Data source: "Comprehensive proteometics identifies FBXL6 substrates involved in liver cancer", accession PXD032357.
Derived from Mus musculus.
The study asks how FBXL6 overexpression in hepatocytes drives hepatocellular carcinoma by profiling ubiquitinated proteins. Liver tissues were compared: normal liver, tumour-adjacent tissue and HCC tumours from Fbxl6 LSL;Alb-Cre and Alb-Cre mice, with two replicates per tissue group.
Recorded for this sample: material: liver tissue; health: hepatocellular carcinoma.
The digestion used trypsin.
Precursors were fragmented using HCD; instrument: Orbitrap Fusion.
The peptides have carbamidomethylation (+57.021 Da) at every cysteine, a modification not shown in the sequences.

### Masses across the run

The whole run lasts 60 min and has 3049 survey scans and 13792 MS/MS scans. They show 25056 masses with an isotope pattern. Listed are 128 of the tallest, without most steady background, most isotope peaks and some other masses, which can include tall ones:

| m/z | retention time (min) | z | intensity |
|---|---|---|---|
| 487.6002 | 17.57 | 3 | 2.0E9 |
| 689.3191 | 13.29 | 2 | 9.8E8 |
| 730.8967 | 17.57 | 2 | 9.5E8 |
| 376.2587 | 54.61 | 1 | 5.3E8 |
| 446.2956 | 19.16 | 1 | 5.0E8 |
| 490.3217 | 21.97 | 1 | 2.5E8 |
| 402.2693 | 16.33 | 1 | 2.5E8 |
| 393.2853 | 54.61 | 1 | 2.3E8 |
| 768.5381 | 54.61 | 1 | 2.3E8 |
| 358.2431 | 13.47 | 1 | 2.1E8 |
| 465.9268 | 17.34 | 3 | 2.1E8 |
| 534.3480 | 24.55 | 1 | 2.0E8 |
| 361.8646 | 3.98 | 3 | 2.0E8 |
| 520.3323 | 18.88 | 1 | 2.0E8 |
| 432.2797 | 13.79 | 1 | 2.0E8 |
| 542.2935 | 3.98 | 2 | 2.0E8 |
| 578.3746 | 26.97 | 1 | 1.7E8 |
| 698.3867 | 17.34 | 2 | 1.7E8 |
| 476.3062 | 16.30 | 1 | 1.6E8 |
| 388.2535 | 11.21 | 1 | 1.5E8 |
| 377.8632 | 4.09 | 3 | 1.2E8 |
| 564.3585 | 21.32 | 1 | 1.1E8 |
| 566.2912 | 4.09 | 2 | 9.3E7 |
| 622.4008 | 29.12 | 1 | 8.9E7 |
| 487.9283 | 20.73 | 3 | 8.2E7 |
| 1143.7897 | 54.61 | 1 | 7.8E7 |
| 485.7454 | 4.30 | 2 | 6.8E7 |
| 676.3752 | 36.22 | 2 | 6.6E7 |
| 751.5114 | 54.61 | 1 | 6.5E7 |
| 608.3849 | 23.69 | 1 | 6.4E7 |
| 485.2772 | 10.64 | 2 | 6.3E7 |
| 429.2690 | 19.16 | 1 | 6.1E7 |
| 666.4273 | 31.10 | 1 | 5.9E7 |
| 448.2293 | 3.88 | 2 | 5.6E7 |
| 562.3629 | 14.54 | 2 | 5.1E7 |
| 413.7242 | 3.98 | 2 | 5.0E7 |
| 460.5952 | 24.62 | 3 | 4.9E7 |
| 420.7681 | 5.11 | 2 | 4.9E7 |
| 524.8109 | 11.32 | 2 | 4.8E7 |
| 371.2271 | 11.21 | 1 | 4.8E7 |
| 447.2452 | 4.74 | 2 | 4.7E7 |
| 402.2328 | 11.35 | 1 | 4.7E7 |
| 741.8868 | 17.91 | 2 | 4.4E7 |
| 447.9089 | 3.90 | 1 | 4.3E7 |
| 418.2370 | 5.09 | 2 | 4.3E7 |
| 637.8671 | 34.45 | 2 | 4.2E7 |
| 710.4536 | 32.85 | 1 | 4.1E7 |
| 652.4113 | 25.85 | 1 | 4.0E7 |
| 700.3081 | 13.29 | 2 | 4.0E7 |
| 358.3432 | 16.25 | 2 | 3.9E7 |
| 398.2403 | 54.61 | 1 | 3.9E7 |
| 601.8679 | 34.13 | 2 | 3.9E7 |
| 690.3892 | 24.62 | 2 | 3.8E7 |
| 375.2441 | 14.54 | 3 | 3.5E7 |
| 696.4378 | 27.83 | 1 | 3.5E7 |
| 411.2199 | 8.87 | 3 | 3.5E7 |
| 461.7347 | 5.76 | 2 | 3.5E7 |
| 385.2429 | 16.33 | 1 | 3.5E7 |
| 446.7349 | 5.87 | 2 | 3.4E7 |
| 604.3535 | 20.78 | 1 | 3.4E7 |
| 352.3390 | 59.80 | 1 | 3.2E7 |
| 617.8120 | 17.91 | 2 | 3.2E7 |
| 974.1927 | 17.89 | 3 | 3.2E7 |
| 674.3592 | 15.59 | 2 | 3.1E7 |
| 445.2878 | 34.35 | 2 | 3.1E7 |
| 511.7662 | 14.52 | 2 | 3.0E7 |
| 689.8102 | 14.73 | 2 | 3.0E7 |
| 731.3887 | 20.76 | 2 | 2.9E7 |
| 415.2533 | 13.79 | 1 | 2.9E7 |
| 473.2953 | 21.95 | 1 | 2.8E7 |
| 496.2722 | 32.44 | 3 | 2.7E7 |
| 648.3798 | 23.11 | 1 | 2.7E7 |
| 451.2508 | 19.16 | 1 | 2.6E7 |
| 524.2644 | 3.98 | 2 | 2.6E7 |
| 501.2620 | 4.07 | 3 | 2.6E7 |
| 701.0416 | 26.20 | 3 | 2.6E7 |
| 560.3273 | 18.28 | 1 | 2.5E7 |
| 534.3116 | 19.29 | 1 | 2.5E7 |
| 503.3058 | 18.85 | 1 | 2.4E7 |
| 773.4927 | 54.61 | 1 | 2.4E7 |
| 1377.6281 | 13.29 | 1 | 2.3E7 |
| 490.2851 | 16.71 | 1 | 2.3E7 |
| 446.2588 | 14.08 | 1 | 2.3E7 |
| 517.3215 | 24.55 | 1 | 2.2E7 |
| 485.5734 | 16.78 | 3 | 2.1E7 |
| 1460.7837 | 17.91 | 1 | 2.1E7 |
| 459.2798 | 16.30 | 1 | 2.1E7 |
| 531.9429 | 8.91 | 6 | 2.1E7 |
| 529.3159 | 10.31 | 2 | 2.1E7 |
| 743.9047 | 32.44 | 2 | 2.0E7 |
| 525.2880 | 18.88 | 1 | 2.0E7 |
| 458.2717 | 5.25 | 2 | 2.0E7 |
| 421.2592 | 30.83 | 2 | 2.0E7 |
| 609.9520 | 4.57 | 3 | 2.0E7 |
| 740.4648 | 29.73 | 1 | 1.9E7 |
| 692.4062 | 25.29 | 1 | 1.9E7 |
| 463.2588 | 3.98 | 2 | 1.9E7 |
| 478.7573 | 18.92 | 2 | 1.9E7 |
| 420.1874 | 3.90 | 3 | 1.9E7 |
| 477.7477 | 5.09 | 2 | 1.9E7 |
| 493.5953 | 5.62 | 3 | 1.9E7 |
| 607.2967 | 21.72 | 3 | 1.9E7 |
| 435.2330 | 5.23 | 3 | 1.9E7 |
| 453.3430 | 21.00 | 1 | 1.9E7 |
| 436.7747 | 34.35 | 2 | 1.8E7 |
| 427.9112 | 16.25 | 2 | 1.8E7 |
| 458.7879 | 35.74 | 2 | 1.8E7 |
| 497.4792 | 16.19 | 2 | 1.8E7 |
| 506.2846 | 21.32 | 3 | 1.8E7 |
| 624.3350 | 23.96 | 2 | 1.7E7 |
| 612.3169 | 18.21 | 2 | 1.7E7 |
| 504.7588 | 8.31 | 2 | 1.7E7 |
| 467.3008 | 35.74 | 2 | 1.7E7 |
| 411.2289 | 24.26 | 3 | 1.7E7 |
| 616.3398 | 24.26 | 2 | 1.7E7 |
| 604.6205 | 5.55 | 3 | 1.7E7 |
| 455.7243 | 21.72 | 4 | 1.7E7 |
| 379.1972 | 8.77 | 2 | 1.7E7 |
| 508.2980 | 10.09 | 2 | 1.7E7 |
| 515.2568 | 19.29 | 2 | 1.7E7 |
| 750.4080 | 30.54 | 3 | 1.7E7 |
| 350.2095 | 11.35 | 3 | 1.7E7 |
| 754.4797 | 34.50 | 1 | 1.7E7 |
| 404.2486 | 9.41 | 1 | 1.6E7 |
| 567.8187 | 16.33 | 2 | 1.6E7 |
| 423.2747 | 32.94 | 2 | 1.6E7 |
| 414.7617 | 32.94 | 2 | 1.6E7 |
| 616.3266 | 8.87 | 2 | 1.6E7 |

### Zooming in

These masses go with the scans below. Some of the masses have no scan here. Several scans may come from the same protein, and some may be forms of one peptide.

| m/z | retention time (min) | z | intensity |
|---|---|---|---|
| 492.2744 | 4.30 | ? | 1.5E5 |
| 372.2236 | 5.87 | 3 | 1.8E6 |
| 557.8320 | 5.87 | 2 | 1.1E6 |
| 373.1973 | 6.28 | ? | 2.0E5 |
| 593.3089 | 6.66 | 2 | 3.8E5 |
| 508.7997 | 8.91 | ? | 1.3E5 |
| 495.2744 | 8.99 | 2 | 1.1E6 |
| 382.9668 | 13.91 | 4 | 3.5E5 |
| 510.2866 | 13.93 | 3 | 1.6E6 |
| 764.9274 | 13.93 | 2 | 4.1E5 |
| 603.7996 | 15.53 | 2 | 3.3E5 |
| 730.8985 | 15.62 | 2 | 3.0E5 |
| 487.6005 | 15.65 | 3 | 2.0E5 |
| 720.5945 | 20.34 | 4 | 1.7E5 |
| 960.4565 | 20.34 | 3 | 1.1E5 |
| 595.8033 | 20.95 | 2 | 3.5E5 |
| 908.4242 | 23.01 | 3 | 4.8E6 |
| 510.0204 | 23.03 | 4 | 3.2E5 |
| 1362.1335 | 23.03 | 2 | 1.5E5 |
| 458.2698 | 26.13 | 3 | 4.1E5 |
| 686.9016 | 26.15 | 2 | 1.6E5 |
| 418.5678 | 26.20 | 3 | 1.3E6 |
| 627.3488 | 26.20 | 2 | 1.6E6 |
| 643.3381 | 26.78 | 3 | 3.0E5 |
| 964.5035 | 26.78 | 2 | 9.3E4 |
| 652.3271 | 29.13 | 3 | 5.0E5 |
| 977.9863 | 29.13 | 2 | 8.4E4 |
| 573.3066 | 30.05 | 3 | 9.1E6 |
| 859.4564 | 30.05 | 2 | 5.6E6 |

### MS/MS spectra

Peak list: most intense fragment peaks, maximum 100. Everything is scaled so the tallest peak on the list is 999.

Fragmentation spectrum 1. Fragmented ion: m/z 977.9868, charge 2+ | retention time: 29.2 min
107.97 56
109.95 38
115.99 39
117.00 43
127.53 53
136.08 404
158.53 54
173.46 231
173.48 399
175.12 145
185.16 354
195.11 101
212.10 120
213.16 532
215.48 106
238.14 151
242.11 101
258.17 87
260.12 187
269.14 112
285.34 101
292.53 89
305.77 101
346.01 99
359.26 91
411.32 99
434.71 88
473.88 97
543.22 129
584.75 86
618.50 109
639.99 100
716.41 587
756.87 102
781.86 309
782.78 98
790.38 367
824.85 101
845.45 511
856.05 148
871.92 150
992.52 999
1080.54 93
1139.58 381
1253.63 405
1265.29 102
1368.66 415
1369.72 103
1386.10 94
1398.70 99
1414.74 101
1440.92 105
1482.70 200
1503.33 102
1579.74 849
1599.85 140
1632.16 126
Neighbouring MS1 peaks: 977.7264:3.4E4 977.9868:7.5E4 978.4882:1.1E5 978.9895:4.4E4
Interpretation: VLYPNDNFFEGK[GG]ELR (near certain)
Fragment ions:
| m/z | ion |
|---|---|
| 136.08 | imm. Y |
| 175.12 | y1 |
| 185.16 | a2 |
| 212.10 | PN internal |
| 213.16 | b2 |
| 716.41 | y5 |
| 781.86 | y12-NH3²⁺ |
| 790.38 | y12²⁺ |
| 845.45 | y6 |
| 871.92 | y13²⁺ |
| 992.52 | y7 |
| 1139.58 | y8 |
| 1253.63 | y9 |
| 1368.66 | y10 |
| 1482.70 | y11 |
| 1579.74 | y12 |

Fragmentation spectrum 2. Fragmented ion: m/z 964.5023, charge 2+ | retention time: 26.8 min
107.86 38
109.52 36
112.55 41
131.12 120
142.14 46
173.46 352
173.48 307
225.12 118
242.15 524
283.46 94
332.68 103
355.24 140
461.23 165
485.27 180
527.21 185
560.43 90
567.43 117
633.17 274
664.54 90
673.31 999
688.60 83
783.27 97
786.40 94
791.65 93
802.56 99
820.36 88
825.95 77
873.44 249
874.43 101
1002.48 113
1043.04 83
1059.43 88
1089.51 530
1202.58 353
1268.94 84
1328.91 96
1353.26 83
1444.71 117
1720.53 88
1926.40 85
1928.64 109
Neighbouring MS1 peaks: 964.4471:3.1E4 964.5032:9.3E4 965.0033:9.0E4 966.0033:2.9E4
Interpretation: LQLEK[GG]LSESLPDAQDK (near certain)
Fragment ions:
| m/z | ion |
|---|---|
| 225.12 | b2-NH3 |
| 242.15 | b2 |
| 355.24 | b3 |
| 461.23 | y4 |
| 485.27 | LEK[GG] internal |
| 673.31 | y6 |
| 786.40 | y7 |
| 873.44 | y8 |
| 1002.48 | y9 |
| 1089.51 | y10 |
| 1202.58 | y11 |
| 1444.71 | y12 |

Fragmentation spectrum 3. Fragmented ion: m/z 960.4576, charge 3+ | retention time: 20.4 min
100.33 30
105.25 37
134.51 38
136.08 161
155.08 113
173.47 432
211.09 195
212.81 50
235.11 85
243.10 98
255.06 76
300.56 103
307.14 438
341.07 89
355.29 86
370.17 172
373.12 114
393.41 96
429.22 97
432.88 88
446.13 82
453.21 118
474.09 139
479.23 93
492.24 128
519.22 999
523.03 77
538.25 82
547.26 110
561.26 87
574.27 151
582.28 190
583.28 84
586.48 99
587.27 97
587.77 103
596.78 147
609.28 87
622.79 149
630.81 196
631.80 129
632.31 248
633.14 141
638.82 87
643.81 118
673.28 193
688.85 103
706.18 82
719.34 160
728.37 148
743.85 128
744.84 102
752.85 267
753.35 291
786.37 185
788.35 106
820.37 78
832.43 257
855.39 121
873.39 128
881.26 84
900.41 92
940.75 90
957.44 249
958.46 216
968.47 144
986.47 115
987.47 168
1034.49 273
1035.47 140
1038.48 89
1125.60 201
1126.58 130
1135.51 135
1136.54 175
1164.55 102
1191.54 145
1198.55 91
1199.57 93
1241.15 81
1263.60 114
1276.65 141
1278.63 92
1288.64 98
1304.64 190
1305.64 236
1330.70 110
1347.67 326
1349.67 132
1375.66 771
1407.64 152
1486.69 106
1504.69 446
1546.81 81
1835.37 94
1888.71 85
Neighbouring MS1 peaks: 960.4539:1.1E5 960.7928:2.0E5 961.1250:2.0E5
Interpretation: RNTGGK[GG]GGDYALAPGSQTSDLSLPDCK (near certain)
Fragment ions:
| m/z | ion |
|---|---|
| 136.08 | imm. Y |
| 155.08 | PG internal |
| 235.11 | YA internal |
| 307.14 | y2 |
| 370.17 | PGSQ internal |
| 373.12 | PDC internal |
| 429.22 | b4 |
| 479.23 | b9²⁺ |
| 519.22 | y4 |
| 587.27 | b11-H2O²⁺ |
| 587.77 | b11-NH3²⁺ |
| 632.31 | y5 |
| 643.81 | b12-H2O²⁺ |
| 719.34 | y6 |
| 728.37 | b6 |
| 743.85 | y14-H2O²⁺ |
| 752.85 | y14²⁺ |
| 753.35 | y14²⁺+i |
| 788.35 | y15²⁺ |
| 832.43 | y7 |
| 957.44 | b9 |
| 958.46 | b19-NH3²⁺ |
| 1034.49 | y9 |
| 1135.51 | y10 |
| 1191.54 | b11 |
| 1263.60 | y11 |
| 1278.63 | b25-NH3²⁺ |
| 1304.64 | b12 |
| 1305.64 | b12+i |
| 1347.67 | a13 |
| 1375.66 | b13 |
| 1407.64 | y13 |
| 1486.69 | y14-H2O |
| 1504.69 | y14 |

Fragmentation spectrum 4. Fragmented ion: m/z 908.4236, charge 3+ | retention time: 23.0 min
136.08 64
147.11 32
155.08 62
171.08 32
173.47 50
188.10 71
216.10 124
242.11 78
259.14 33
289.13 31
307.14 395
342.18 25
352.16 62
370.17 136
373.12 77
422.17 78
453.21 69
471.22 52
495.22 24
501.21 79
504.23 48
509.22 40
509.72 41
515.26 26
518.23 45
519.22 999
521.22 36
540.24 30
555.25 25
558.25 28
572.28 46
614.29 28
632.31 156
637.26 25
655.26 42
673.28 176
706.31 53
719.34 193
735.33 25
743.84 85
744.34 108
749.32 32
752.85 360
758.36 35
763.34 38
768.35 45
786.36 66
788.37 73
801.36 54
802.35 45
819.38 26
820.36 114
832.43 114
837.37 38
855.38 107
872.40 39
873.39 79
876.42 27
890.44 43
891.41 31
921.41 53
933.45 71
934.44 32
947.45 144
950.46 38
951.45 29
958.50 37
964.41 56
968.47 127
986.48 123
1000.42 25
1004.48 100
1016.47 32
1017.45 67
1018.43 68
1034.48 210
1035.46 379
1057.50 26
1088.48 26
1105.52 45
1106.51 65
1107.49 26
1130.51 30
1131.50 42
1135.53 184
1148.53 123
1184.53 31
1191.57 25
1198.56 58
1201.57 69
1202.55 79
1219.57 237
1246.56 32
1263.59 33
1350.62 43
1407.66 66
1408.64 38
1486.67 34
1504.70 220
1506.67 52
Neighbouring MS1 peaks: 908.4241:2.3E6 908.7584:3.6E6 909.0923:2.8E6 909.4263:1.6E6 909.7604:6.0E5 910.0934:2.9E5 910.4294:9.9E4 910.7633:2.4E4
Relative to scan 3, the neutral mass is about 156.10 Da lighter. Shared peaks include scan 3's y7, y9, y10, y11, y13, y14, y14²⁺ and y15²⁺. Moved by the same mass: scan 3's b6 to 572.28 (b5 here), b9 to 801.36 (b8 here), b11 to 1035.46 (b10 here), b12 to 1148.53 (b11 here), b13 to 1219.57 (b12 here).
Interpretation: NTGGK[GG]GGDYALAPGSQTSDLSLPDCK (near certain)
Fragment ions:
| m/z | ion |
|---|---|
| 136.08 | imm. Y |
| 147.11 | y1 |
| 155.08 | PG internal |
| 188.10 | a2 |
| 216.10 | b2 |
| 242.11 | PGS internal |
| 289.13 | y2-H2O |
| 307.14 | y2 |
| 370.17 | PGSQ internal |
| 373.12 | PDC internal |
| 422.17 | y3 |
| 471.22 | PGSQT internal |
| 501.21 | y4-H2O |
| 509.22 | b10-H2O²⁺ |
| 509.72 | b10-NH3²⁺ |
| 518.23 | b10²⁺ |
| 519.22 | y4 |
| 555.25 | b5-NH3 |
| 572.28 | b5 |
| 614.29 | y5-H2O |
| 632.31 | y5 |
| 719.34 | y6 |
| 743.84 | y14-H2O²⁺ |
| 744.34 | y14-NH3²⁺ |
| 752.85 | y14²⁺ |
| 786.36 | b16-NH3²⁺ |
| 788.37 | y15²⁺ |
| 801.36 | b8 |
| 832.43 | y7 |
| 947.45 | y8 |
| 964.41 | b9 |
| 1016.47 | y9-H2O |
| 1017.45 | b10-H2O |
| 1018.43 | b10-NH3 |
| 1034.48 | y9 |
| 1035.46 | b10 |
| 1130.51 | b11-H2O |
| 1131.50 | b11-NH3 |
| 1135.53 | y10 |
| 1148.53 | b11 |
| 1191.57 | a12 |
| 1201.57 | b12-H2O |
| 1202.55 | b12-NH3 |
| 1219.57 | b12 |
| 1246.56 | y11-NH3 |
| 1263.59 | y11 |
| 1350.62 | y12 |
| 1407.66 | y13 |
| 1486.67 | y14-H2O |
| 1504.70 | y14 |

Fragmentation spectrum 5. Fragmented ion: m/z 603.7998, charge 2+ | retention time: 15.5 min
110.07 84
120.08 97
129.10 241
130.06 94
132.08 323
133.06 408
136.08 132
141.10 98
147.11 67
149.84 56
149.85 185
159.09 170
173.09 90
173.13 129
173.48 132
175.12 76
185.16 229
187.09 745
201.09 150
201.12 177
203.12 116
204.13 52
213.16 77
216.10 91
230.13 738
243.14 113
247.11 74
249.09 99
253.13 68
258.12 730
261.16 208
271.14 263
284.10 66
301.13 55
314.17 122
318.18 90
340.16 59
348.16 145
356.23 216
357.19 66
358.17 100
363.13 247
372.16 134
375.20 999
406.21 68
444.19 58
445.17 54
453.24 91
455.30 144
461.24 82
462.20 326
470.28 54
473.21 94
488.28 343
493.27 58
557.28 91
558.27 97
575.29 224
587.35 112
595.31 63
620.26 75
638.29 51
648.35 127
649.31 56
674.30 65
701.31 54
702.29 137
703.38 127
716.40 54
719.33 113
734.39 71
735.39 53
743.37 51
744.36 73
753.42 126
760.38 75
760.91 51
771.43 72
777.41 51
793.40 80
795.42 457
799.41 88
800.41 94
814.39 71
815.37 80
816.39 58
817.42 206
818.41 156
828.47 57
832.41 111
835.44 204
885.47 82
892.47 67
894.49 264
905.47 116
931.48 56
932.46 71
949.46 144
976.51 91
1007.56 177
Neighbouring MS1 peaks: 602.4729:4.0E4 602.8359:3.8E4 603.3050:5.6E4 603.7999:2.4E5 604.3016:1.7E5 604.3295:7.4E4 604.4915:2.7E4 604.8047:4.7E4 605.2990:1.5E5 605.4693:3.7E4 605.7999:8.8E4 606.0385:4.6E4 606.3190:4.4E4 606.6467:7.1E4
Interpretation: AWNTM[Oxidation]VLK[GG]N (near certain)
Fragment ions:
| m/z | ion |
|---|---|
| 133.06 | y1 |
| 159.09 | imm. W |
| 230.13 | a2 |
| 258.12 | b2 |
| 348.16 | TM[Oxidation]V internal |
| 357.19 | y2-H2O |
| 358.17 | y2-NH3 |
| 363.13 | NTM[Oxidation] internal |
| 372.16 | b3 |
| 375.20 | y2 |
| 455.30 | VLK[GG] internal |
| 461.24 | TM[Oxidation]VL internal |
| 462.20 | NTM[Oxidation]V internal |
| 473.21 | b4 |
| 488.28 | y3 |
| 587.35 | y4 |
| 620.26 | b5 |
| 701.31 | b6-H2O |
| 702.29 | b6-NH3 |
| 719.33 | b6 |
| 734.39 | y5 |
| 771.43 | y6-CH4SO |
| 814.39 | b7-H2O |
| 815.37 | b7-NH3 |
| 817.42 | y6-H2O |
| 818.41 | y6-NH3 |
| 832.41 | b7 |
| 835.44 | y6 |
| 931.48 | y7-H2O |
| 932.46 | y7-NH3 |
| 949.46 | y7 |

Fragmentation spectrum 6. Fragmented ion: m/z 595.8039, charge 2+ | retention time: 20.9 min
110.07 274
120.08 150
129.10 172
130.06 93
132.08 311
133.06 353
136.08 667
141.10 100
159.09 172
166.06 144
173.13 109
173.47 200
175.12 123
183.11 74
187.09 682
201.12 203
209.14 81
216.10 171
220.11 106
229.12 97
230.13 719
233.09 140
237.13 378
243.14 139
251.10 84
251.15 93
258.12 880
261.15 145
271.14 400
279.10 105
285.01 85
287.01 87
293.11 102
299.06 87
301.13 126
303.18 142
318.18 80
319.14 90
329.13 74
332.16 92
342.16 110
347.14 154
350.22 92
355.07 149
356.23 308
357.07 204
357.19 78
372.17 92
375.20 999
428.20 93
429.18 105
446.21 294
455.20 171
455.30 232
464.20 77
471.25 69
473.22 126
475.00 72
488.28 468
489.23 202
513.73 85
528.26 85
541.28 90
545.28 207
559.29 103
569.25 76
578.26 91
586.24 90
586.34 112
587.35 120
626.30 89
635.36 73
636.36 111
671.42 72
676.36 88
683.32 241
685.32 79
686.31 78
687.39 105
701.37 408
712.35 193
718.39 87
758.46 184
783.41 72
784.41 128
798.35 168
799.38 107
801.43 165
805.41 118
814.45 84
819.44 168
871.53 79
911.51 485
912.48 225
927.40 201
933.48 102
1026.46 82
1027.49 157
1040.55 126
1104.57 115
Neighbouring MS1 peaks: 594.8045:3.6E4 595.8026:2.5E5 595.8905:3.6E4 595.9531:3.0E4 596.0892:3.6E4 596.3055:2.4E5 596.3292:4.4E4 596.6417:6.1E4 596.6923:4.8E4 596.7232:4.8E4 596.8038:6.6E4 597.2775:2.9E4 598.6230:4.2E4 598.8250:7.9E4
Against scan 5, the neutral mass is about 15.99 Da lighter. Recurring here: that scan's b2, b3, b4, y1, y2, y3 and y4. Shifted by that mass: scan 5's y5 to 718.39, y6 to 819.44, y7 to 933.48.
Interpretation: AWNTMVLK[GG]N (near certain)
Fragment ions:
| m/z | ion |
|---|---|
| 133.06 | y1 |
| 159.09 | imm. W |
| 230.13 | a2 |
| 258.12 | b2 |
| 329.13 | NTM-H2O internal |
| 332.16 | TMV internal |
| 347.14 | NTM internal |
| 357.19 | y2-H2O |
| 372.17 | b3 |
| 375.20 | y2 |
| 446.21 | NTMV internal |
| 455.20 | b4-H2O |
| 455.30 | VLK[GG] internal |
| 471.25 | y3-NH3 |
| 473.22 | b4 |
| 488.28 | y3 |
| 586.24 | b5-H2O |
| 586.34 | MVLK[GG] internal |
| 587.35 | y4 |
| 685.32 | b6-H2O |
| 701.37 | y5-NH3 |
| 718.39 | y5 |
| 799.38 | b7-NH3 |
| 801.43 | y6-H2O |
| 819.44 | y6 |
| 933.48 | y7 |

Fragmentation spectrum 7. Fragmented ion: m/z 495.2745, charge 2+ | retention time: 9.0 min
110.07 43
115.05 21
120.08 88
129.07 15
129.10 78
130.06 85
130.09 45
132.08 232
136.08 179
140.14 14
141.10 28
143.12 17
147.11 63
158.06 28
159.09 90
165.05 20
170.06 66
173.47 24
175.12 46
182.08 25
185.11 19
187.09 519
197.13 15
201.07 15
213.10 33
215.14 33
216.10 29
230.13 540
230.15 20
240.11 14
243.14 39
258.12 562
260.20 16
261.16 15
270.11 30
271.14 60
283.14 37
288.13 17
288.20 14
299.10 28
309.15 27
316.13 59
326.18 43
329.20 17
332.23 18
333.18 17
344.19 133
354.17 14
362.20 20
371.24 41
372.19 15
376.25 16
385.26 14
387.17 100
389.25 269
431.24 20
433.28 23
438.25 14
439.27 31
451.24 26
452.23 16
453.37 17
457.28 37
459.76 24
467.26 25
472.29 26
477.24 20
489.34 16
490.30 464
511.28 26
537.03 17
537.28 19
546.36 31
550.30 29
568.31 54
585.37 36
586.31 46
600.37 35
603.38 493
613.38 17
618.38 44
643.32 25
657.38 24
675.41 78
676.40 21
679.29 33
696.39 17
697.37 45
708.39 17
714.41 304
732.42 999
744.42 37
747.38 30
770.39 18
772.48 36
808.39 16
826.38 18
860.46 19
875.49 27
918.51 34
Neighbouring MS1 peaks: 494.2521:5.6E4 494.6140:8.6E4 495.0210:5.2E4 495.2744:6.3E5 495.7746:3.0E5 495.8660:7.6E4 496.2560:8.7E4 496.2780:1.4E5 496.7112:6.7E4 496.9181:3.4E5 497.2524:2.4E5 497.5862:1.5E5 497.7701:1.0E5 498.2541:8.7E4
Interpretation: AWEITK[GG]K (near certain)
Fragment ions:
| m/z | ion |
|---|---|
| 129.10 | y1-H2O |
| 130.09 | y1-NH3 |
| 147.11 | y1 |
| 159.09 | imm. W |
| 197.13 | IT-H2O internal |
| 215.14 | IT internal |
| 230.13 | a2 |
| 240.11 | b2-H2O |
| 258.12 | b2 |
| 288.13 | WE-CO internal |
| 316.13 | WE internal |
| 344.19 | TK[GG] internal |
| 371.24 | y2-H2O |
| 387.17 | b3 |
| 389.25 | y2 |
| 439.27 | ITK[GG]-H2O internal |
| 451.24 | y6-NH3²⁺ |
| 457.28 | ITK[GG] internal |
| 459.76 | y6²⁺ |
| 472.29 | y3-H2O |
| 490.30 | y3 |
| 585.37 | y4-H2O |
| 603.38 | y4 |
| 714.41 | y5-H2O |
| 732.42 | y5 |
| 918.51 | y6 |

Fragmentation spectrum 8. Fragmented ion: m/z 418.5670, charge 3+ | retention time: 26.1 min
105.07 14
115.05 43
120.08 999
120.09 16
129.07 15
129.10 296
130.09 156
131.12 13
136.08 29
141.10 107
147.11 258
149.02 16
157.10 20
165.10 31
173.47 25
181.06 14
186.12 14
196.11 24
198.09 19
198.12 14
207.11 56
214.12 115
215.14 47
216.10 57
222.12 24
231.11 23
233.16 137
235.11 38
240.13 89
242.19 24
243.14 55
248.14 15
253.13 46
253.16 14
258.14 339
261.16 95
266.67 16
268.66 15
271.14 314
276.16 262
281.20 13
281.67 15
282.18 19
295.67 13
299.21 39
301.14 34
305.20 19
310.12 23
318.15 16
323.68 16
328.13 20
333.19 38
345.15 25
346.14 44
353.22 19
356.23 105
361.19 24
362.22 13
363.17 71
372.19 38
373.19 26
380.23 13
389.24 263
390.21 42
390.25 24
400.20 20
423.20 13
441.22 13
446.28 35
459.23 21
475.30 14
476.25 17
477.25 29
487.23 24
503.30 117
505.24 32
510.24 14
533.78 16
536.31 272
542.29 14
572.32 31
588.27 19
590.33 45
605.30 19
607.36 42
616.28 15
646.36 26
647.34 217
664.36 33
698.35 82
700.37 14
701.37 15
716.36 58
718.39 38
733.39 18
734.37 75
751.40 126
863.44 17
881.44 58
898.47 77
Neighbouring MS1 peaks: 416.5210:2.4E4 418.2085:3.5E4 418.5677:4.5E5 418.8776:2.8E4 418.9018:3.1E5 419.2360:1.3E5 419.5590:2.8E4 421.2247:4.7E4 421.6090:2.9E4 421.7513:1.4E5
Interpretation: LK[GG]FSQFLEK (near certain)
Fragment ions:
| m/z | ion |
|---|---|
| 120.08 | imm. F |
| 129.10 | y1-H2O |
| 130.09 | y1-NH3 |
| 147.11 | y1 |
| 198.09 | SQ-H2O internal |
| 207.11 | FS-CO internal |
| 216.10 | SQ internal |
| 233.16 | FL-CO internal |
| 235.11 | FS internal |
| 258.14 | y2-H2O |
| 261.16 | FL internal |
| 268.66 | y4²⁺ |
| 276.16 | y2 |
| 323.68 | y5-H2O²⁺ |
| 345.15 | FSQ-H2O internal |
| 356.23 | b2 |
| 363.17 | FSQ internal |
| 389.24 | y3 |
| 475.30 | a3 |
| 476.25 | SQFL internal |
| 477.25 | K[GG]FS internal |
| 503.30 | b3 |
| 510.24 | FSQF internal |
| 536.31 | y4 |
| 572.32 | b4-H2O |
| 590.33 | b4 |
| 605.30 | K[GG]FSQ internal |
| 646.36 | y5-H2O |
| 647.34 | y5-NH3 |
| 664.36 | y5 |
| 700.37 | b5-H2O |
| 701.37 | b5-NH3 |
| 718.39 | b5 |
| 733.39 | y6-H2O |
| 734.37 | y6-NH3 |
| 751.40 | y6 |
| 881.44 | y7-NH3 |
| 898.47 | y7 |

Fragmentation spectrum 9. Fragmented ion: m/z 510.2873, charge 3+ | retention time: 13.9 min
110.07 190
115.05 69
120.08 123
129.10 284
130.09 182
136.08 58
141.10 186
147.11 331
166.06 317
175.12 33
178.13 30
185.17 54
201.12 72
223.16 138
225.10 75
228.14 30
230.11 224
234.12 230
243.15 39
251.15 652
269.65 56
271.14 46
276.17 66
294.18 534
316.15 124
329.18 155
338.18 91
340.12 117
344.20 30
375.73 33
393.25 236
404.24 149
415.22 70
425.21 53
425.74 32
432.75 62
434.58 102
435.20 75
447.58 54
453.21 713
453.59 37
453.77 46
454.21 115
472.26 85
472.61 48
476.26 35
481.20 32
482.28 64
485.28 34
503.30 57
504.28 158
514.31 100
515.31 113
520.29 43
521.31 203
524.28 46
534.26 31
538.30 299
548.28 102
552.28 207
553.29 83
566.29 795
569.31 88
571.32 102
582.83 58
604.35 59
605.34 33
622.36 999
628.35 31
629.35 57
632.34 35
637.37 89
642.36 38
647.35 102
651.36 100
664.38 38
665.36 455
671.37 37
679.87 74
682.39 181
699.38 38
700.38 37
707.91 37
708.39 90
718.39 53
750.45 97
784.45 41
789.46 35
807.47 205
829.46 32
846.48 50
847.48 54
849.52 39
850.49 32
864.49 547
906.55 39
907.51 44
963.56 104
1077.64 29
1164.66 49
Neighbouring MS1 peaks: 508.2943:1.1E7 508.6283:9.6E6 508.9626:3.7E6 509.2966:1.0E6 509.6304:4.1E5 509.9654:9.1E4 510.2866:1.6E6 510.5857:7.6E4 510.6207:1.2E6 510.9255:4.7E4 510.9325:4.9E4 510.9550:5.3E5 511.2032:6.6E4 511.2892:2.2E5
Interpretation: IHSDIVK[GG]TQVFK (near certain)
Fragment ions:
| m/z | ion |
|---|---|
| 110.07 | imm. H |
| 120.08 | imm. F |
| 129.10 | y1-H2O |
| 130.09 | y1-NH3 |
| 147.11 | y1 |
| 223.16 | a2 |
| 225.10 | HS internal |
| 228.14 | QV internal |
| 230.11 | TQ internal |
| 251.15 | b2 |
| 276.17 | y2-H2O |
| 294.18 | y2 |
| 316.15 | SDI internal |
| 329.18 | TQV internal |
| 338.18 | b3 |
| 340.12 | HSD internal |
| 344.20 | K[GG]T internal |
| 393.25 | y3 |
| 415.22 | SDIV internal |
| 432.75 | y6²⁺ |
| 435.20 | b4-H2O |
| 453.21 | b4 |
| 482.28 | y7²⁺ |
| 503.30 | y4-H2O |
| 504.28 | prec-H2O³⁺ |
| 521.31 | y4 |
| 538.30 | a5 |
| 548.28 | b5-H2O |
| 566.29 | b5 |
| 571.32 | VK[GG]TQ internal |
| 604.35 | y5-H2O |
| 622.36 | y5 |
| 637.37 | a6 |
| 647.35 | b6-H2O |
| 665.36 | b6 |
| 699.38 | y11-H2O²⁺ |
| 708.39 | y11²⁺ |
| 846.48 | y6-H2O |
| 847.48 | y6-H2O+i |
| 864.49 | y6 |
| 963.56 | y7 |

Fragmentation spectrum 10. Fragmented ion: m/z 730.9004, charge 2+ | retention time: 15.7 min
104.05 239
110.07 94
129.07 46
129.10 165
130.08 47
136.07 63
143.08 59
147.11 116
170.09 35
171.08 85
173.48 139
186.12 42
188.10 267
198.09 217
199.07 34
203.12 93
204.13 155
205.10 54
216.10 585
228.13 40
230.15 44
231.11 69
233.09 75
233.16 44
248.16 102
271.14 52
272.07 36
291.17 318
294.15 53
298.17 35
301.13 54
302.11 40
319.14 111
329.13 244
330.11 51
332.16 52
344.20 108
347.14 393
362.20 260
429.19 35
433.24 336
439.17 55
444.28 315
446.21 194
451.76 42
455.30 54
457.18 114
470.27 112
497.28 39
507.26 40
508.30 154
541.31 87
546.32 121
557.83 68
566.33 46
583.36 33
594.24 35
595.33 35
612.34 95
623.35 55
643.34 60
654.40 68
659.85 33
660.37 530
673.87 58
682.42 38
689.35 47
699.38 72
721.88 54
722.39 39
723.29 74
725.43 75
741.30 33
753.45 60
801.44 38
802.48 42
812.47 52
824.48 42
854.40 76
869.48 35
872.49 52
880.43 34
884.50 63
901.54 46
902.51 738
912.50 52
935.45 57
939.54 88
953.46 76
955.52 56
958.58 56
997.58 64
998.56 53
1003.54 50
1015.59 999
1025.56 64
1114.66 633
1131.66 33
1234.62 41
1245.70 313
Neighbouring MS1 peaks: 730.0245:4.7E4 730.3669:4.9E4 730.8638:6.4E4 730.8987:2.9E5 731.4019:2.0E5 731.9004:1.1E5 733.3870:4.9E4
Interpretation: NTMVLK[GG]NIAASGK (near certain)
Fragment ions:
| m/z | ion |
|---|---|
| 104.05 | imm. M |
| 129.10 | y1-H2O |
| 130.08 | y1-NH3 |
| 143.08 | AA internal |
| 147.11 | y1 |
| 186.12 | y2-H2O |
| 188.10 | a2 |
| 198.09 | b2-H2O |
| 199.07 | b2-NH3 |
| 203.12 | MV-CO internal |
| 204.13 | y2 |
| 205.10 | TM-CO internal |
| 216.10 | b2 |
| 228.13 | NI internal |
| 231.11 | MV internal |
| 233.09 | TM internal |
| 291.17 | y3 |
| 319.14 | a3 |
| 329.13 | b3-H2O |
| 330.11 | b3-NH3 |
| 332.16 | TMV internal |
| 344.20 | y4-H2O |
| 347.14 | b3 |
| 362.20 | y4 |
| 433.24 | y5 |
| 446.21 | b4 |
| 451.76 | y8²⁺ |
| 455.30 | VLK[GG] internal |
| 470.27 | LK[GG]N internal |
| 508.30 | y9²⁺ |
| 541.31 | K[GG]NIA internal |
| 546.32 | y6 |
| 557.83 | y10²⁺ |
| 583.36 | LK[GG]NI internal |
| 623.35 | y11²⁺ |
| 643.34 | y7-NH3 |
| 660.37 | y7 |
| 673.87 | y12²⁺ |
| 722.39 | prec-NH3²⁺ |
| 884.50 | y8-H2O |
| 902.51 | y8 |
| 997.58 | y9-H2O |
| 998.56 | y9-NH3 |
| 1015.59 | y9 |
| 1114.66 | y10 |
| 1245.70 | y11 |

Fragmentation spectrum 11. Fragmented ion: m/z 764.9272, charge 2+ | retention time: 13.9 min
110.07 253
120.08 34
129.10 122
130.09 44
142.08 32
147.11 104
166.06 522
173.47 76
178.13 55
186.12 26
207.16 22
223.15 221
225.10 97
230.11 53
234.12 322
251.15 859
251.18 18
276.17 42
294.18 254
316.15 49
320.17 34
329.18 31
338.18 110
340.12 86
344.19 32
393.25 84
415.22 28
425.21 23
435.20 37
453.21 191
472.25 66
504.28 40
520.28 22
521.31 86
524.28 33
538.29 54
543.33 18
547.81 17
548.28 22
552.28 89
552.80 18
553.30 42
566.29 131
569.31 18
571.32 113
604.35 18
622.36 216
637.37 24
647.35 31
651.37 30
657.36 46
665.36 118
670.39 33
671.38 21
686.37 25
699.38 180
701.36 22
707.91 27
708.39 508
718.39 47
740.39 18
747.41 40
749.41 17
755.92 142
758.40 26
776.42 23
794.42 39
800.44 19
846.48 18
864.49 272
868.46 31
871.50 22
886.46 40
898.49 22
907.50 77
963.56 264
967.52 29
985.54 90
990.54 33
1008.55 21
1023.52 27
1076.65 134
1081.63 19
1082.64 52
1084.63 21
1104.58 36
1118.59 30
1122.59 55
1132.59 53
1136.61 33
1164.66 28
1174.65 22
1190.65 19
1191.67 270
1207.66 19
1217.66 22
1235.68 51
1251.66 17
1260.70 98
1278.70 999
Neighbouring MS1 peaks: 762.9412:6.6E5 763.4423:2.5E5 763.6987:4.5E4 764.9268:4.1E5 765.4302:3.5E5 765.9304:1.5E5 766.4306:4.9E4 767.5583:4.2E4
Same neutral mass as scan 9, in a different charge state and at about the same time. Shared peaks include that scan's y1, y2, y3, y4, y5, y6, y7 and y11²⁺.
Interpretation: IHSDIVK[GG]TQVFK (near certain)
Fragment ions:
| m/z | ion |
|---|---|
| 110.07 | imm. H |
| 120.08 | imm. F |
| 129.10 | y1-H2O |
| 130.09 | y1-NH3 |
| 147.11 | y1 |
| 223.15 | a2 |
| 225.10 | HS internal |
| 230.11 | TQ internal |
| 251.15 | b2 |
| 276.17 | y2-H2O |
| 294.18 | y2 |
| 316.15 | SDI internal |
| 320.17 | b3-H2O |
| 329.18 | TQV internal |
| 338.18 | b3 |
| 340.12 | HSD internal |
| 344.19 | K[GG]T internal |
| 393.25 | y3 |
| 415.22 | SDIV internal |
| 425.21 | a4 |
| 435.20 | b4-H2O |
| 453.21 | b4 |
| 472.25 | K[GG]TQ internal |
| 504.28 | y4-NH3 |
| 521.31 | y4 |
| 548.28 | b5-H2O |
| 566.29 | b5 |
| 571.32 | VK[GG]TQ internal |
| 604.35 | y5-H2O |
| 622.36 | y5 |
| 637.37 | a6 |
| 647.35 | b6-H2O |
| 665.36 | b6 |
| 699.38 | y11-H2O²⁺ |
| 708.39 | y11²⁺ |
| 755.92 | prec-H2O²⁺ |
| 846.48 | y6-H2O |
| 864.49 | y6 |
| 907.50 | b7 |
| 963.56 | y7 |
| 990.54 | b8-H2O |
| 1008.55 | b8 |
| 1076.65 | y8 |
| 1118.59 | b9-H2O |
| 1136.61 | b9 |
| 1174.65 | y9-NH3 |
| 1191.67 | y9 |
| 1217.66 | b10-H2O |
| 1235.68 | b10 |
| 1260.70 | y10-H2O |
| 1278.70 | y10 |

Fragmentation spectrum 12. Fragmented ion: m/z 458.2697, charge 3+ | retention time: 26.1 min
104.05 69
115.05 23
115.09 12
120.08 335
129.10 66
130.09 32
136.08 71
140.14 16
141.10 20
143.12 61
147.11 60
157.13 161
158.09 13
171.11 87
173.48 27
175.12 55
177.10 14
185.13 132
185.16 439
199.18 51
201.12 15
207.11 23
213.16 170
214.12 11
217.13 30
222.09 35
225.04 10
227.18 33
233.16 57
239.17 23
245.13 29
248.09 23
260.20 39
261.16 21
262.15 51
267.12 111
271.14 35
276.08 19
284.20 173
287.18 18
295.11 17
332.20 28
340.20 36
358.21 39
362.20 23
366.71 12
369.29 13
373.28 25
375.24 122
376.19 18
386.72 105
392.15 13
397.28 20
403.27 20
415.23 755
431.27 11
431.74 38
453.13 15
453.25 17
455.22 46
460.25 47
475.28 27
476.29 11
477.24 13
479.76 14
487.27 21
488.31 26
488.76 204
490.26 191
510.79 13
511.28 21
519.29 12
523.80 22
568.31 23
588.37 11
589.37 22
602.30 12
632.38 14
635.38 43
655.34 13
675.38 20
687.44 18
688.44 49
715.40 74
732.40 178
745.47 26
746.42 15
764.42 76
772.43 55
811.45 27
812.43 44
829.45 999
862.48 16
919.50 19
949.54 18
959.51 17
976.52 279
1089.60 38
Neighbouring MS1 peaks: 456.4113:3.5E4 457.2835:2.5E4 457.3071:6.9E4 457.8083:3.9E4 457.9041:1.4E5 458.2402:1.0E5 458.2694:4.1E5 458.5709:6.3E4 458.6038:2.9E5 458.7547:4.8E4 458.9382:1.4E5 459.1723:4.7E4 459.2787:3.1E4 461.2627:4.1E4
Interpretation: IVALFPK[GG]DISR (near certain)
Fragment ions:
| m/z | ion |
|---|---|
| 120.08 | imm. F |
| 143.12 | VA-CO internal |
| 157.13 | AL-CO internal |
| 158.09 | y1-NH3 |
| 171.11 | VA internal |
| 175.12 | y1 |
| 185.13 | AL internal |
| 185.16 | a2 |
| 201.12 | IS internal |
| 213.16 | b2 |
| 233.16 | LF-CO internal |
| 245.13 | y2-NH3 |
| 261.16 | LF internal |
| 262.15 | y2 |
| 284.20 | b3 |
| 332.20 | ALF internal |
| 340.20 | PK[GG] internal |
| 358.21 | y3-NH3 |
| 366.71 | y5²⁺ |
| 369.29 | a4 |
| 375.24 | y3 |
| 397.28 | b4 |
| 415.23 | y6²⁺ |
| 431.27 | VALF internal |
| 455.22 | PK[GG]D internal |
| 479.76 | y7-H2O²⁺ |
| 487.27 | FPK[GG] internal |
| 488.76 | y7²⁺ |
| 490.26 | y4 |
| 568.31 | PK[GG]DI internal |
| 602.30 | FPK[GG]D internal |
| 655.34 | PK[GG]DIS internal |
| 732.40 | y5 |
| 811.45 | y6-H2O |
| 812.43 | y6-NH3 |
| 829.45 | y6 |
| 976.52 | y7 |
| 1089.60 | y8 |

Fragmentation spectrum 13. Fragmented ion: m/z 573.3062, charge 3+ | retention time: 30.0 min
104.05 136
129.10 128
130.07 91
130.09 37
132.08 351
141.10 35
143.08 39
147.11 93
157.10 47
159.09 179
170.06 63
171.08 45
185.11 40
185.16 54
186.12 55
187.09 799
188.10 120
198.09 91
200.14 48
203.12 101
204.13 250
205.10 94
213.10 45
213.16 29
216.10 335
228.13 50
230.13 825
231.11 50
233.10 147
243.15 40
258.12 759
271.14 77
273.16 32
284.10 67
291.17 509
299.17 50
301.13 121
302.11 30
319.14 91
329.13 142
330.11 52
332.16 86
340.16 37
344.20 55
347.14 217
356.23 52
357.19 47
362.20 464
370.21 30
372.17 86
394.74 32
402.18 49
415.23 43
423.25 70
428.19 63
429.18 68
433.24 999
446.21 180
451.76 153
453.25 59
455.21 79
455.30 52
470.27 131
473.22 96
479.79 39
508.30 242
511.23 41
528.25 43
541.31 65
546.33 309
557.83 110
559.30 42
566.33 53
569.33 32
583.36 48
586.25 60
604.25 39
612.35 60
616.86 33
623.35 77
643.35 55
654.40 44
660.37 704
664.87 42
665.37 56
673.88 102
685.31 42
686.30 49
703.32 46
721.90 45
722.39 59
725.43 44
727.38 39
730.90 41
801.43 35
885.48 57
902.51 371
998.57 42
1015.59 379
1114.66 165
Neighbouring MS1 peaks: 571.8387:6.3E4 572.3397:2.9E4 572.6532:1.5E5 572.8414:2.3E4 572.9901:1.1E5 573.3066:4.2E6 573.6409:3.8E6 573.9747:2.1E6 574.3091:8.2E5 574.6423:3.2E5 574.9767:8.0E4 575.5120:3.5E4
Relative to scan 10, this peptide measures about 257.11 Da heavier. Shared peaks include scan 10's y8, y8²⁺, y9, y9²⁺, y10, y10²⁺, y11²⁺ and y12²⁺. Moved by the same mass: that scan's b2 to 473.22 (b4 here), b3 to 604.25 (b5 here), b4 to 703.32 (b6 here).
Interpretation: AWNTMVLK[GG]NIAASGK (near certain)
Fragment ions:
| m/z | ion |
|---|---|
| 104.05 | imm. M |
| 129.10 | y1-H2O |
| 130.09 | y1-NH3 |
| 143.08 | AA internal |
| 147.11 | y1 |
| 159.09 | imm. W |
| 185.16 | VL-CO internal |
| 186.12 | y2-H2O |
| 188.10 | NT-CO internal |
| 198.09 | NT-H2O internal |
| 200.14 | NI-CO internal |
| 203.12 | MV-CO internal |
| 204.13 | y2 |
| 205.10 | TM-CO internal |
| 213.16 | VL internal |
| 216.10 | NT internal |
| 228.13 | NI internal |
| 230.13 | a2 |
| 231.11 | MV internal |
| 233.10 | TM internal |
| 258.12 | b2 |
| 273.16 | y3-H2O |
| 291.17 | y3 |
| 299.17 | NIA internal |
| 301.13 | WN internal |
| 329.13 | NTM-H2O internal |
| 332.16 | TMV internal |
| 344.20 | y4-H2O |
| 347.14 | NTM internal |
| 356.23 | LK[GG] internal |
| 357.19 | K[GG]N internal |
| 362.20 | y4 |
| 370.21 | NIAA internal |
| 372.17 | b3 |
| 402.18 | WNT internal |
| 415.23 | y5-H2O |
| 433.24 | y5 |
| 446.21 | NTMV internal |
| 451.76 | y8²⁺ |
| 455.21 | b4-H2O |
| 455.30 | VLK[GG] internal |
| 470.27 | LK[GG]N internal |
| 473.22 | b4 |
| 508.30 | y9²⁺ |
| 541.31 | K[GG]NIA internal |
| 546.33 | y6 |
| 557.83 | y10²⁺ |
| 583.36 | LK[GG]NI internal |
| 586.25 | b5-H2O |
| 604.25 | b5 |
| 623.35 | y11²⁺ |
| 660.37 | y7 |
| 664.87 | y12-H2O²⁺ |
| 665.37 | y12-NH3²⁺ |
| 673.88 | y12²⁺ |
| 685.31 | b6-H2O |
| 686.30 | b6-NH3 |
| 703.32 | b6 |
| 721.90 | y13-H2O²⁺ |
| 722.39 | y13-NH3²⁺ |
| 730.90 | y13²⁺ |
| 885.48 | y8-NH3 |
| 902.51 | y8 |
| 998.57 | y9-NH3 |
| 1015.59 | y9 |
| 1114.66 | y10 |

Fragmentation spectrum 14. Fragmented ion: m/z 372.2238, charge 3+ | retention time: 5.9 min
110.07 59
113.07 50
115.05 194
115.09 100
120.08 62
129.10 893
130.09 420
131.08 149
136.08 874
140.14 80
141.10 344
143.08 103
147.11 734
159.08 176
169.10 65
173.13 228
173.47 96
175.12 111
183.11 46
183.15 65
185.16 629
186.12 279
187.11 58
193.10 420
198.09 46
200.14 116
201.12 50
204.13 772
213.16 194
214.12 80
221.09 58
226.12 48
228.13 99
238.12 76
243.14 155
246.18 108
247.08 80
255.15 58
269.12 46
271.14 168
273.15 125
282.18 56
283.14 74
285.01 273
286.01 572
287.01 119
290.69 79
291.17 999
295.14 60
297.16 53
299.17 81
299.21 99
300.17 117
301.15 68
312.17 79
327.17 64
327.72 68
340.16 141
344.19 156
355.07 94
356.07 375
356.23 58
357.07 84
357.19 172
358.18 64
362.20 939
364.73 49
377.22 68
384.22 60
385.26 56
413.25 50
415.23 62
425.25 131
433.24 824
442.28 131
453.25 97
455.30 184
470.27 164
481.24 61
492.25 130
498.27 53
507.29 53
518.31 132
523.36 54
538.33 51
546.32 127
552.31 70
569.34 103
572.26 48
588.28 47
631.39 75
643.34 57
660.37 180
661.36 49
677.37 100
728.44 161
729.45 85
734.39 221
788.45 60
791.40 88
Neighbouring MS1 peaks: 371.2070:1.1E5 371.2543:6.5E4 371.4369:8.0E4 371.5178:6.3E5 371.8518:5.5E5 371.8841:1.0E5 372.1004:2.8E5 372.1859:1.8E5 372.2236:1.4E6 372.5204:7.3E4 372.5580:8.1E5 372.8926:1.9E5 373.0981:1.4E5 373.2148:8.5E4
Relative to scan 10, this peptide measures about 346.14 Da lighter. The peaks in common include scan 10's y1, y2, y3, y4, y5, y6 and y7.
Interpretation: VLK[GG]NIAASGK (near certain)
Fragment ions:
| m/z | ion |
|---|---|
| 129.10 | y1-H2O |
| 130.09 | y1-NH3 |
| 147.11 | y1 |
| 185.16 | a2 |
| 186.12 | y2-H2O |
| 187.11 | y2-NH3 |
| 204.13 | y2 |
| 213.16 | b2 |
| 273.15 | y3-H2O |
| 291.17 | y3 |
| 299.17 | NIA internal |
| 344.19 | y4-H2O |
| 362.20 | y4 |
| 415.23 | y5-H2O |
| 433.24 | y5 |
| 455.30 | b3 |
| 470.27 | LK[GG]N internal |
| 546.32 | y6 |
| 552.31 | b4-NH3 |
| 569.34 | b4 |
| 643.34 | y7-NH3 |
| 660.37 | y7 |

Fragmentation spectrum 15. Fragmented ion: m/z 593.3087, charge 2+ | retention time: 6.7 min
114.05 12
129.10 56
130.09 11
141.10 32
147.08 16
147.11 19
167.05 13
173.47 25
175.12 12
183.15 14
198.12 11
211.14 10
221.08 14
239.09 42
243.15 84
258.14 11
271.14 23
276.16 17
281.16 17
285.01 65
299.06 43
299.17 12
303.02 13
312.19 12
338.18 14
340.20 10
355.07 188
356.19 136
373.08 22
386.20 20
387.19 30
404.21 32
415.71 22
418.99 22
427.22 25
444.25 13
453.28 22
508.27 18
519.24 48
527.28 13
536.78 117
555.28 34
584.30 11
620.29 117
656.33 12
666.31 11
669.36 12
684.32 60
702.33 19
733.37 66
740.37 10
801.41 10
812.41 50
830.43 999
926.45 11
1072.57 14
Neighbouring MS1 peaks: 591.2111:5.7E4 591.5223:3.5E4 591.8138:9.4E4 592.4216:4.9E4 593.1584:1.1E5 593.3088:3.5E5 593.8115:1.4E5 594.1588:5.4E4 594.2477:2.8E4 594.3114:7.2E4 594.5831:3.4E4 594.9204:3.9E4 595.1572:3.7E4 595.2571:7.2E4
Interpretation: [Acetyl]-AK[GG]PLTDQEK (near certain)
Fragment ions:
| m/z | ion |
|---|---|
| 114.05 | b1 |
| 129.10 | y1-H2O |
| 130.09 | y1-NH3 |
| 147.11 | y1 |
| 183.15 | PL-CO internal |
| 211.14 | PL internal |
| 258.14 | y2-H2O |
| 276.16 | y2 |
| 312.19 | PLT internal |
| 338.18 | b2-H2O |
| 340.20 | K[GG]P internal |
| 356.19 | b2 |
| 386.20 | y3-H2O |
| 387.19 | y3-NH3 |
| 404.21 | y3 |
| 415.71 | y7²⁺ |
| 427.22 | PLTD internal |
| 453.28 | K[GG]PL internal |
| 519.24 | y4 |
| 536.78 | y8²⁺ |
| 555.28 | PLTDQ internal |
| 584.30 | prec-H2O²⁺ |
| 620.29 | y5 |
| 684.32 | PLTDQE internal |
| 733.37 | y6 |
| 812.41 | y7-H2O |
| 830.43 | y7 |
| 1072.57 | y8 |

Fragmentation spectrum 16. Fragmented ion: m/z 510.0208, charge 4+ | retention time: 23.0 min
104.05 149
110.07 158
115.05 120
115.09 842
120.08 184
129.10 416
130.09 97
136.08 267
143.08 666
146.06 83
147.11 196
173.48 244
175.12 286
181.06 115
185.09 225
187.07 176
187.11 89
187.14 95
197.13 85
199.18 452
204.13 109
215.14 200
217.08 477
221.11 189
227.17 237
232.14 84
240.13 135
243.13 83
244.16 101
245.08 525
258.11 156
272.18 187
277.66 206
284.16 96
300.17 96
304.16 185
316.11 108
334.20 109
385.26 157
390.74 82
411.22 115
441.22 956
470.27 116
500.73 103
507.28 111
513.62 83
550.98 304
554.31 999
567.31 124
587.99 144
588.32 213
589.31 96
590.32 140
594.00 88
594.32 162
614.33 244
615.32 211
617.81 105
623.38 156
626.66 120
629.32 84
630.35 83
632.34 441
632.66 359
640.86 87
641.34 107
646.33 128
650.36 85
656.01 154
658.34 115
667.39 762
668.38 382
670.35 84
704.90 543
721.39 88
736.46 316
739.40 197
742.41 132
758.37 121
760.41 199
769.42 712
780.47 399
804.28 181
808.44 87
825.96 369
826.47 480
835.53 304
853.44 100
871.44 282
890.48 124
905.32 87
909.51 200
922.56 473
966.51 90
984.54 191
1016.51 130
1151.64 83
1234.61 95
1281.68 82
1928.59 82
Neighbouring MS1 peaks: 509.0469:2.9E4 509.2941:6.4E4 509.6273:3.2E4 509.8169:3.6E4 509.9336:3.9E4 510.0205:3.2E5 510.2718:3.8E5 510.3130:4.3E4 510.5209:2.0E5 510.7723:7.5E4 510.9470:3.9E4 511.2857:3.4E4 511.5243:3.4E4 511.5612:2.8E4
Interpretation: AADEIEKEK[GG]ELLIHER (likely); alternatively AADEIEK[GG]EKELLIHER (long shot)
These differ only in where the modification sits.
Fragment ions for the first candidate:
| m/z | ion |
|---|---|
| 110.07 | imm. H |
| 115.09 | a2 |
| 143.08 | b2 |
| 175.12 | y1 |
| 187.07 | AD internal |
| 199.18 | LL-CO internal |
| 215.14 | EI-CO internal |
| 217.08 | DE-CO internal |
| 221.11 | y3²⁺ |
| 227.17 | LL internal |
| 243.13 | EI internal |
| 245.08 | DE internal |
| 258.11 | b3 |
| 277.66 | y4²⁺ |
| 304.16 | y2 |
| 316.11 | ADE internal |
| 334.20 | y5²⁺ |
| 390.74 | y6²⁺ |
| 441.22 | y3 |
| 470.27 | y10³⁺ |
| 550.98 | y12³⁺ |
| 554.31 | y4 |
| 594.00 | y13³⁺ |
| 629.32 | EKEK[GG] internal |
| 632.34 | y14³⁺ |
| 640.86 | y9²⁺ |
| 650.36 | y5-NH3 |
| 656.01 | y15³⁺ |
| 667.39 | y5 |
| 704.90 | y10²⁺ |
| 760.41 | y11-H2O²⁺ |
| 769.42 | y11²⁺ |
| 780.47 | y6 |
| 825.96 | y12²⁺ |
| 826.47 | y12²⁺+i |
| 890.48 | y13²⁺ |
| 909.51 | y7 |
| 1151.64 | y8 |

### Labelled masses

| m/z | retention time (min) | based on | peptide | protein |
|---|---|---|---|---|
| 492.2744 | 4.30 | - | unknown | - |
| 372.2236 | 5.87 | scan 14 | VLK[GG]NIAASGK | Pygl |
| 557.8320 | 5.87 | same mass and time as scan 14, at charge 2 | VLK[GG]NIAASGK | Pygl |
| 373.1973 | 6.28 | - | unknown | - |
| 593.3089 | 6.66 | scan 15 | [Acetyl]-AK[GG]PLTDQEK | Pygl |
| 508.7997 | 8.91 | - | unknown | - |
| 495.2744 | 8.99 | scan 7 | AWEITK[GG]K | Pygl (or a close relative) |
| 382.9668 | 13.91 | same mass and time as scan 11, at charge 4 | IHSDIVK[GG]TQVFK | Pygl |
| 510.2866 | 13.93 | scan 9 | IHSDIVK[GG]TQVFK | Pygl |
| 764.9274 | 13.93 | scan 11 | IHSDIVK[GG]TQVFK | Pygl |
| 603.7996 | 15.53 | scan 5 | AWNTM[Oxidation]VLK[GG]N | Pygl |
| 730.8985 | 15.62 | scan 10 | NTMVLK[GG]NIAASGK | Pygl |
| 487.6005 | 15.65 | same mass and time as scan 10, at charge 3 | NTMVLK[GG]NIAASGK | Pygl |
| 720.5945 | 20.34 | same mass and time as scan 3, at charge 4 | RNTGGK[GG]GGDYALAPGSQTSDLSLPDCK | H2-K1 |
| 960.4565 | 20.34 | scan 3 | RNTGGK[GG]GGDYALAPGSQTSDLSLPDCK | H2-K1 |
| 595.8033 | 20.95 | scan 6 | AWNTMVLK[GG]N | Pygl |
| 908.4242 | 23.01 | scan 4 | NTGGK[GG]GGDYALAPGSQTSDLSLPDCK | H2-K1 |
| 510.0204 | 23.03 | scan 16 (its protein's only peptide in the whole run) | AADEIEKEK[GG]ELLIHER (site uncertain) | Otulin (rests on one peptide) |
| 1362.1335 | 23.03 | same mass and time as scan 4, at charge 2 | NTGGK[GG]GGDYALAPGSQTSDLSLPDCK | H2-K1 |
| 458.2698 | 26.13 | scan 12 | IVALFPK[GG]DISR | Pygl |
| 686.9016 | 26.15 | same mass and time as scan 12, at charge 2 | IVALFPK[GG]DISR | Pygl |
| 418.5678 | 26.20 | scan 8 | LK[GG]FSQFLEK | Pygl |
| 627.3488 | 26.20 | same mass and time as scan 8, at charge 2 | LK[GG]FSQFLEK | Pygl |
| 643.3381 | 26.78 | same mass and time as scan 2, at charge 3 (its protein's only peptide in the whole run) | LQLEK[GG]LSESLPDAQDK | Mertk (rests on one peptide) |
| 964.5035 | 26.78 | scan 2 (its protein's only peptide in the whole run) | LQLEK[GG]LSESLPDAQDK | Mertk (rests on one peptide) |
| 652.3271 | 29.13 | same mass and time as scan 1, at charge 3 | VLYPNDNFFEGK[GG]ELR | Pygl (or a close relative) |
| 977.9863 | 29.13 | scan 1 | VLYPNDNFFEGK[GG]ELR | Pygl (or a close relative) |
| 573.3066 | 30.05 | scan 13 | AWNTMVLK[GG]NIAASGK | Pygl |
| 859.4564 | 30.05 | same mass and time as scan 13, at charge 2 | AWNTMVLK[GG]NIAASGK | Pygl |

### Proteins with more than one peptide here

- Scans 1, 5, 6, 7, 8, 9, 10, 11, 12, 13, 14 and 15: 10 peptides of Glycogen phosphorylase, liver form (Pygl, Q9ET01). These scans cover residues 2-10, 279-293, 365-371, 415-425, 459-470, 544-552 and 797-811 of its 850 residues. 2 of the peptides could also come from a close relative.
- Scans 3 and 4: 2 peptides of H-2 class I histocompatibility antigen, K-B alpha chain (H2-K1, P01901). These scans cover residues 333-359 of its 369 residues.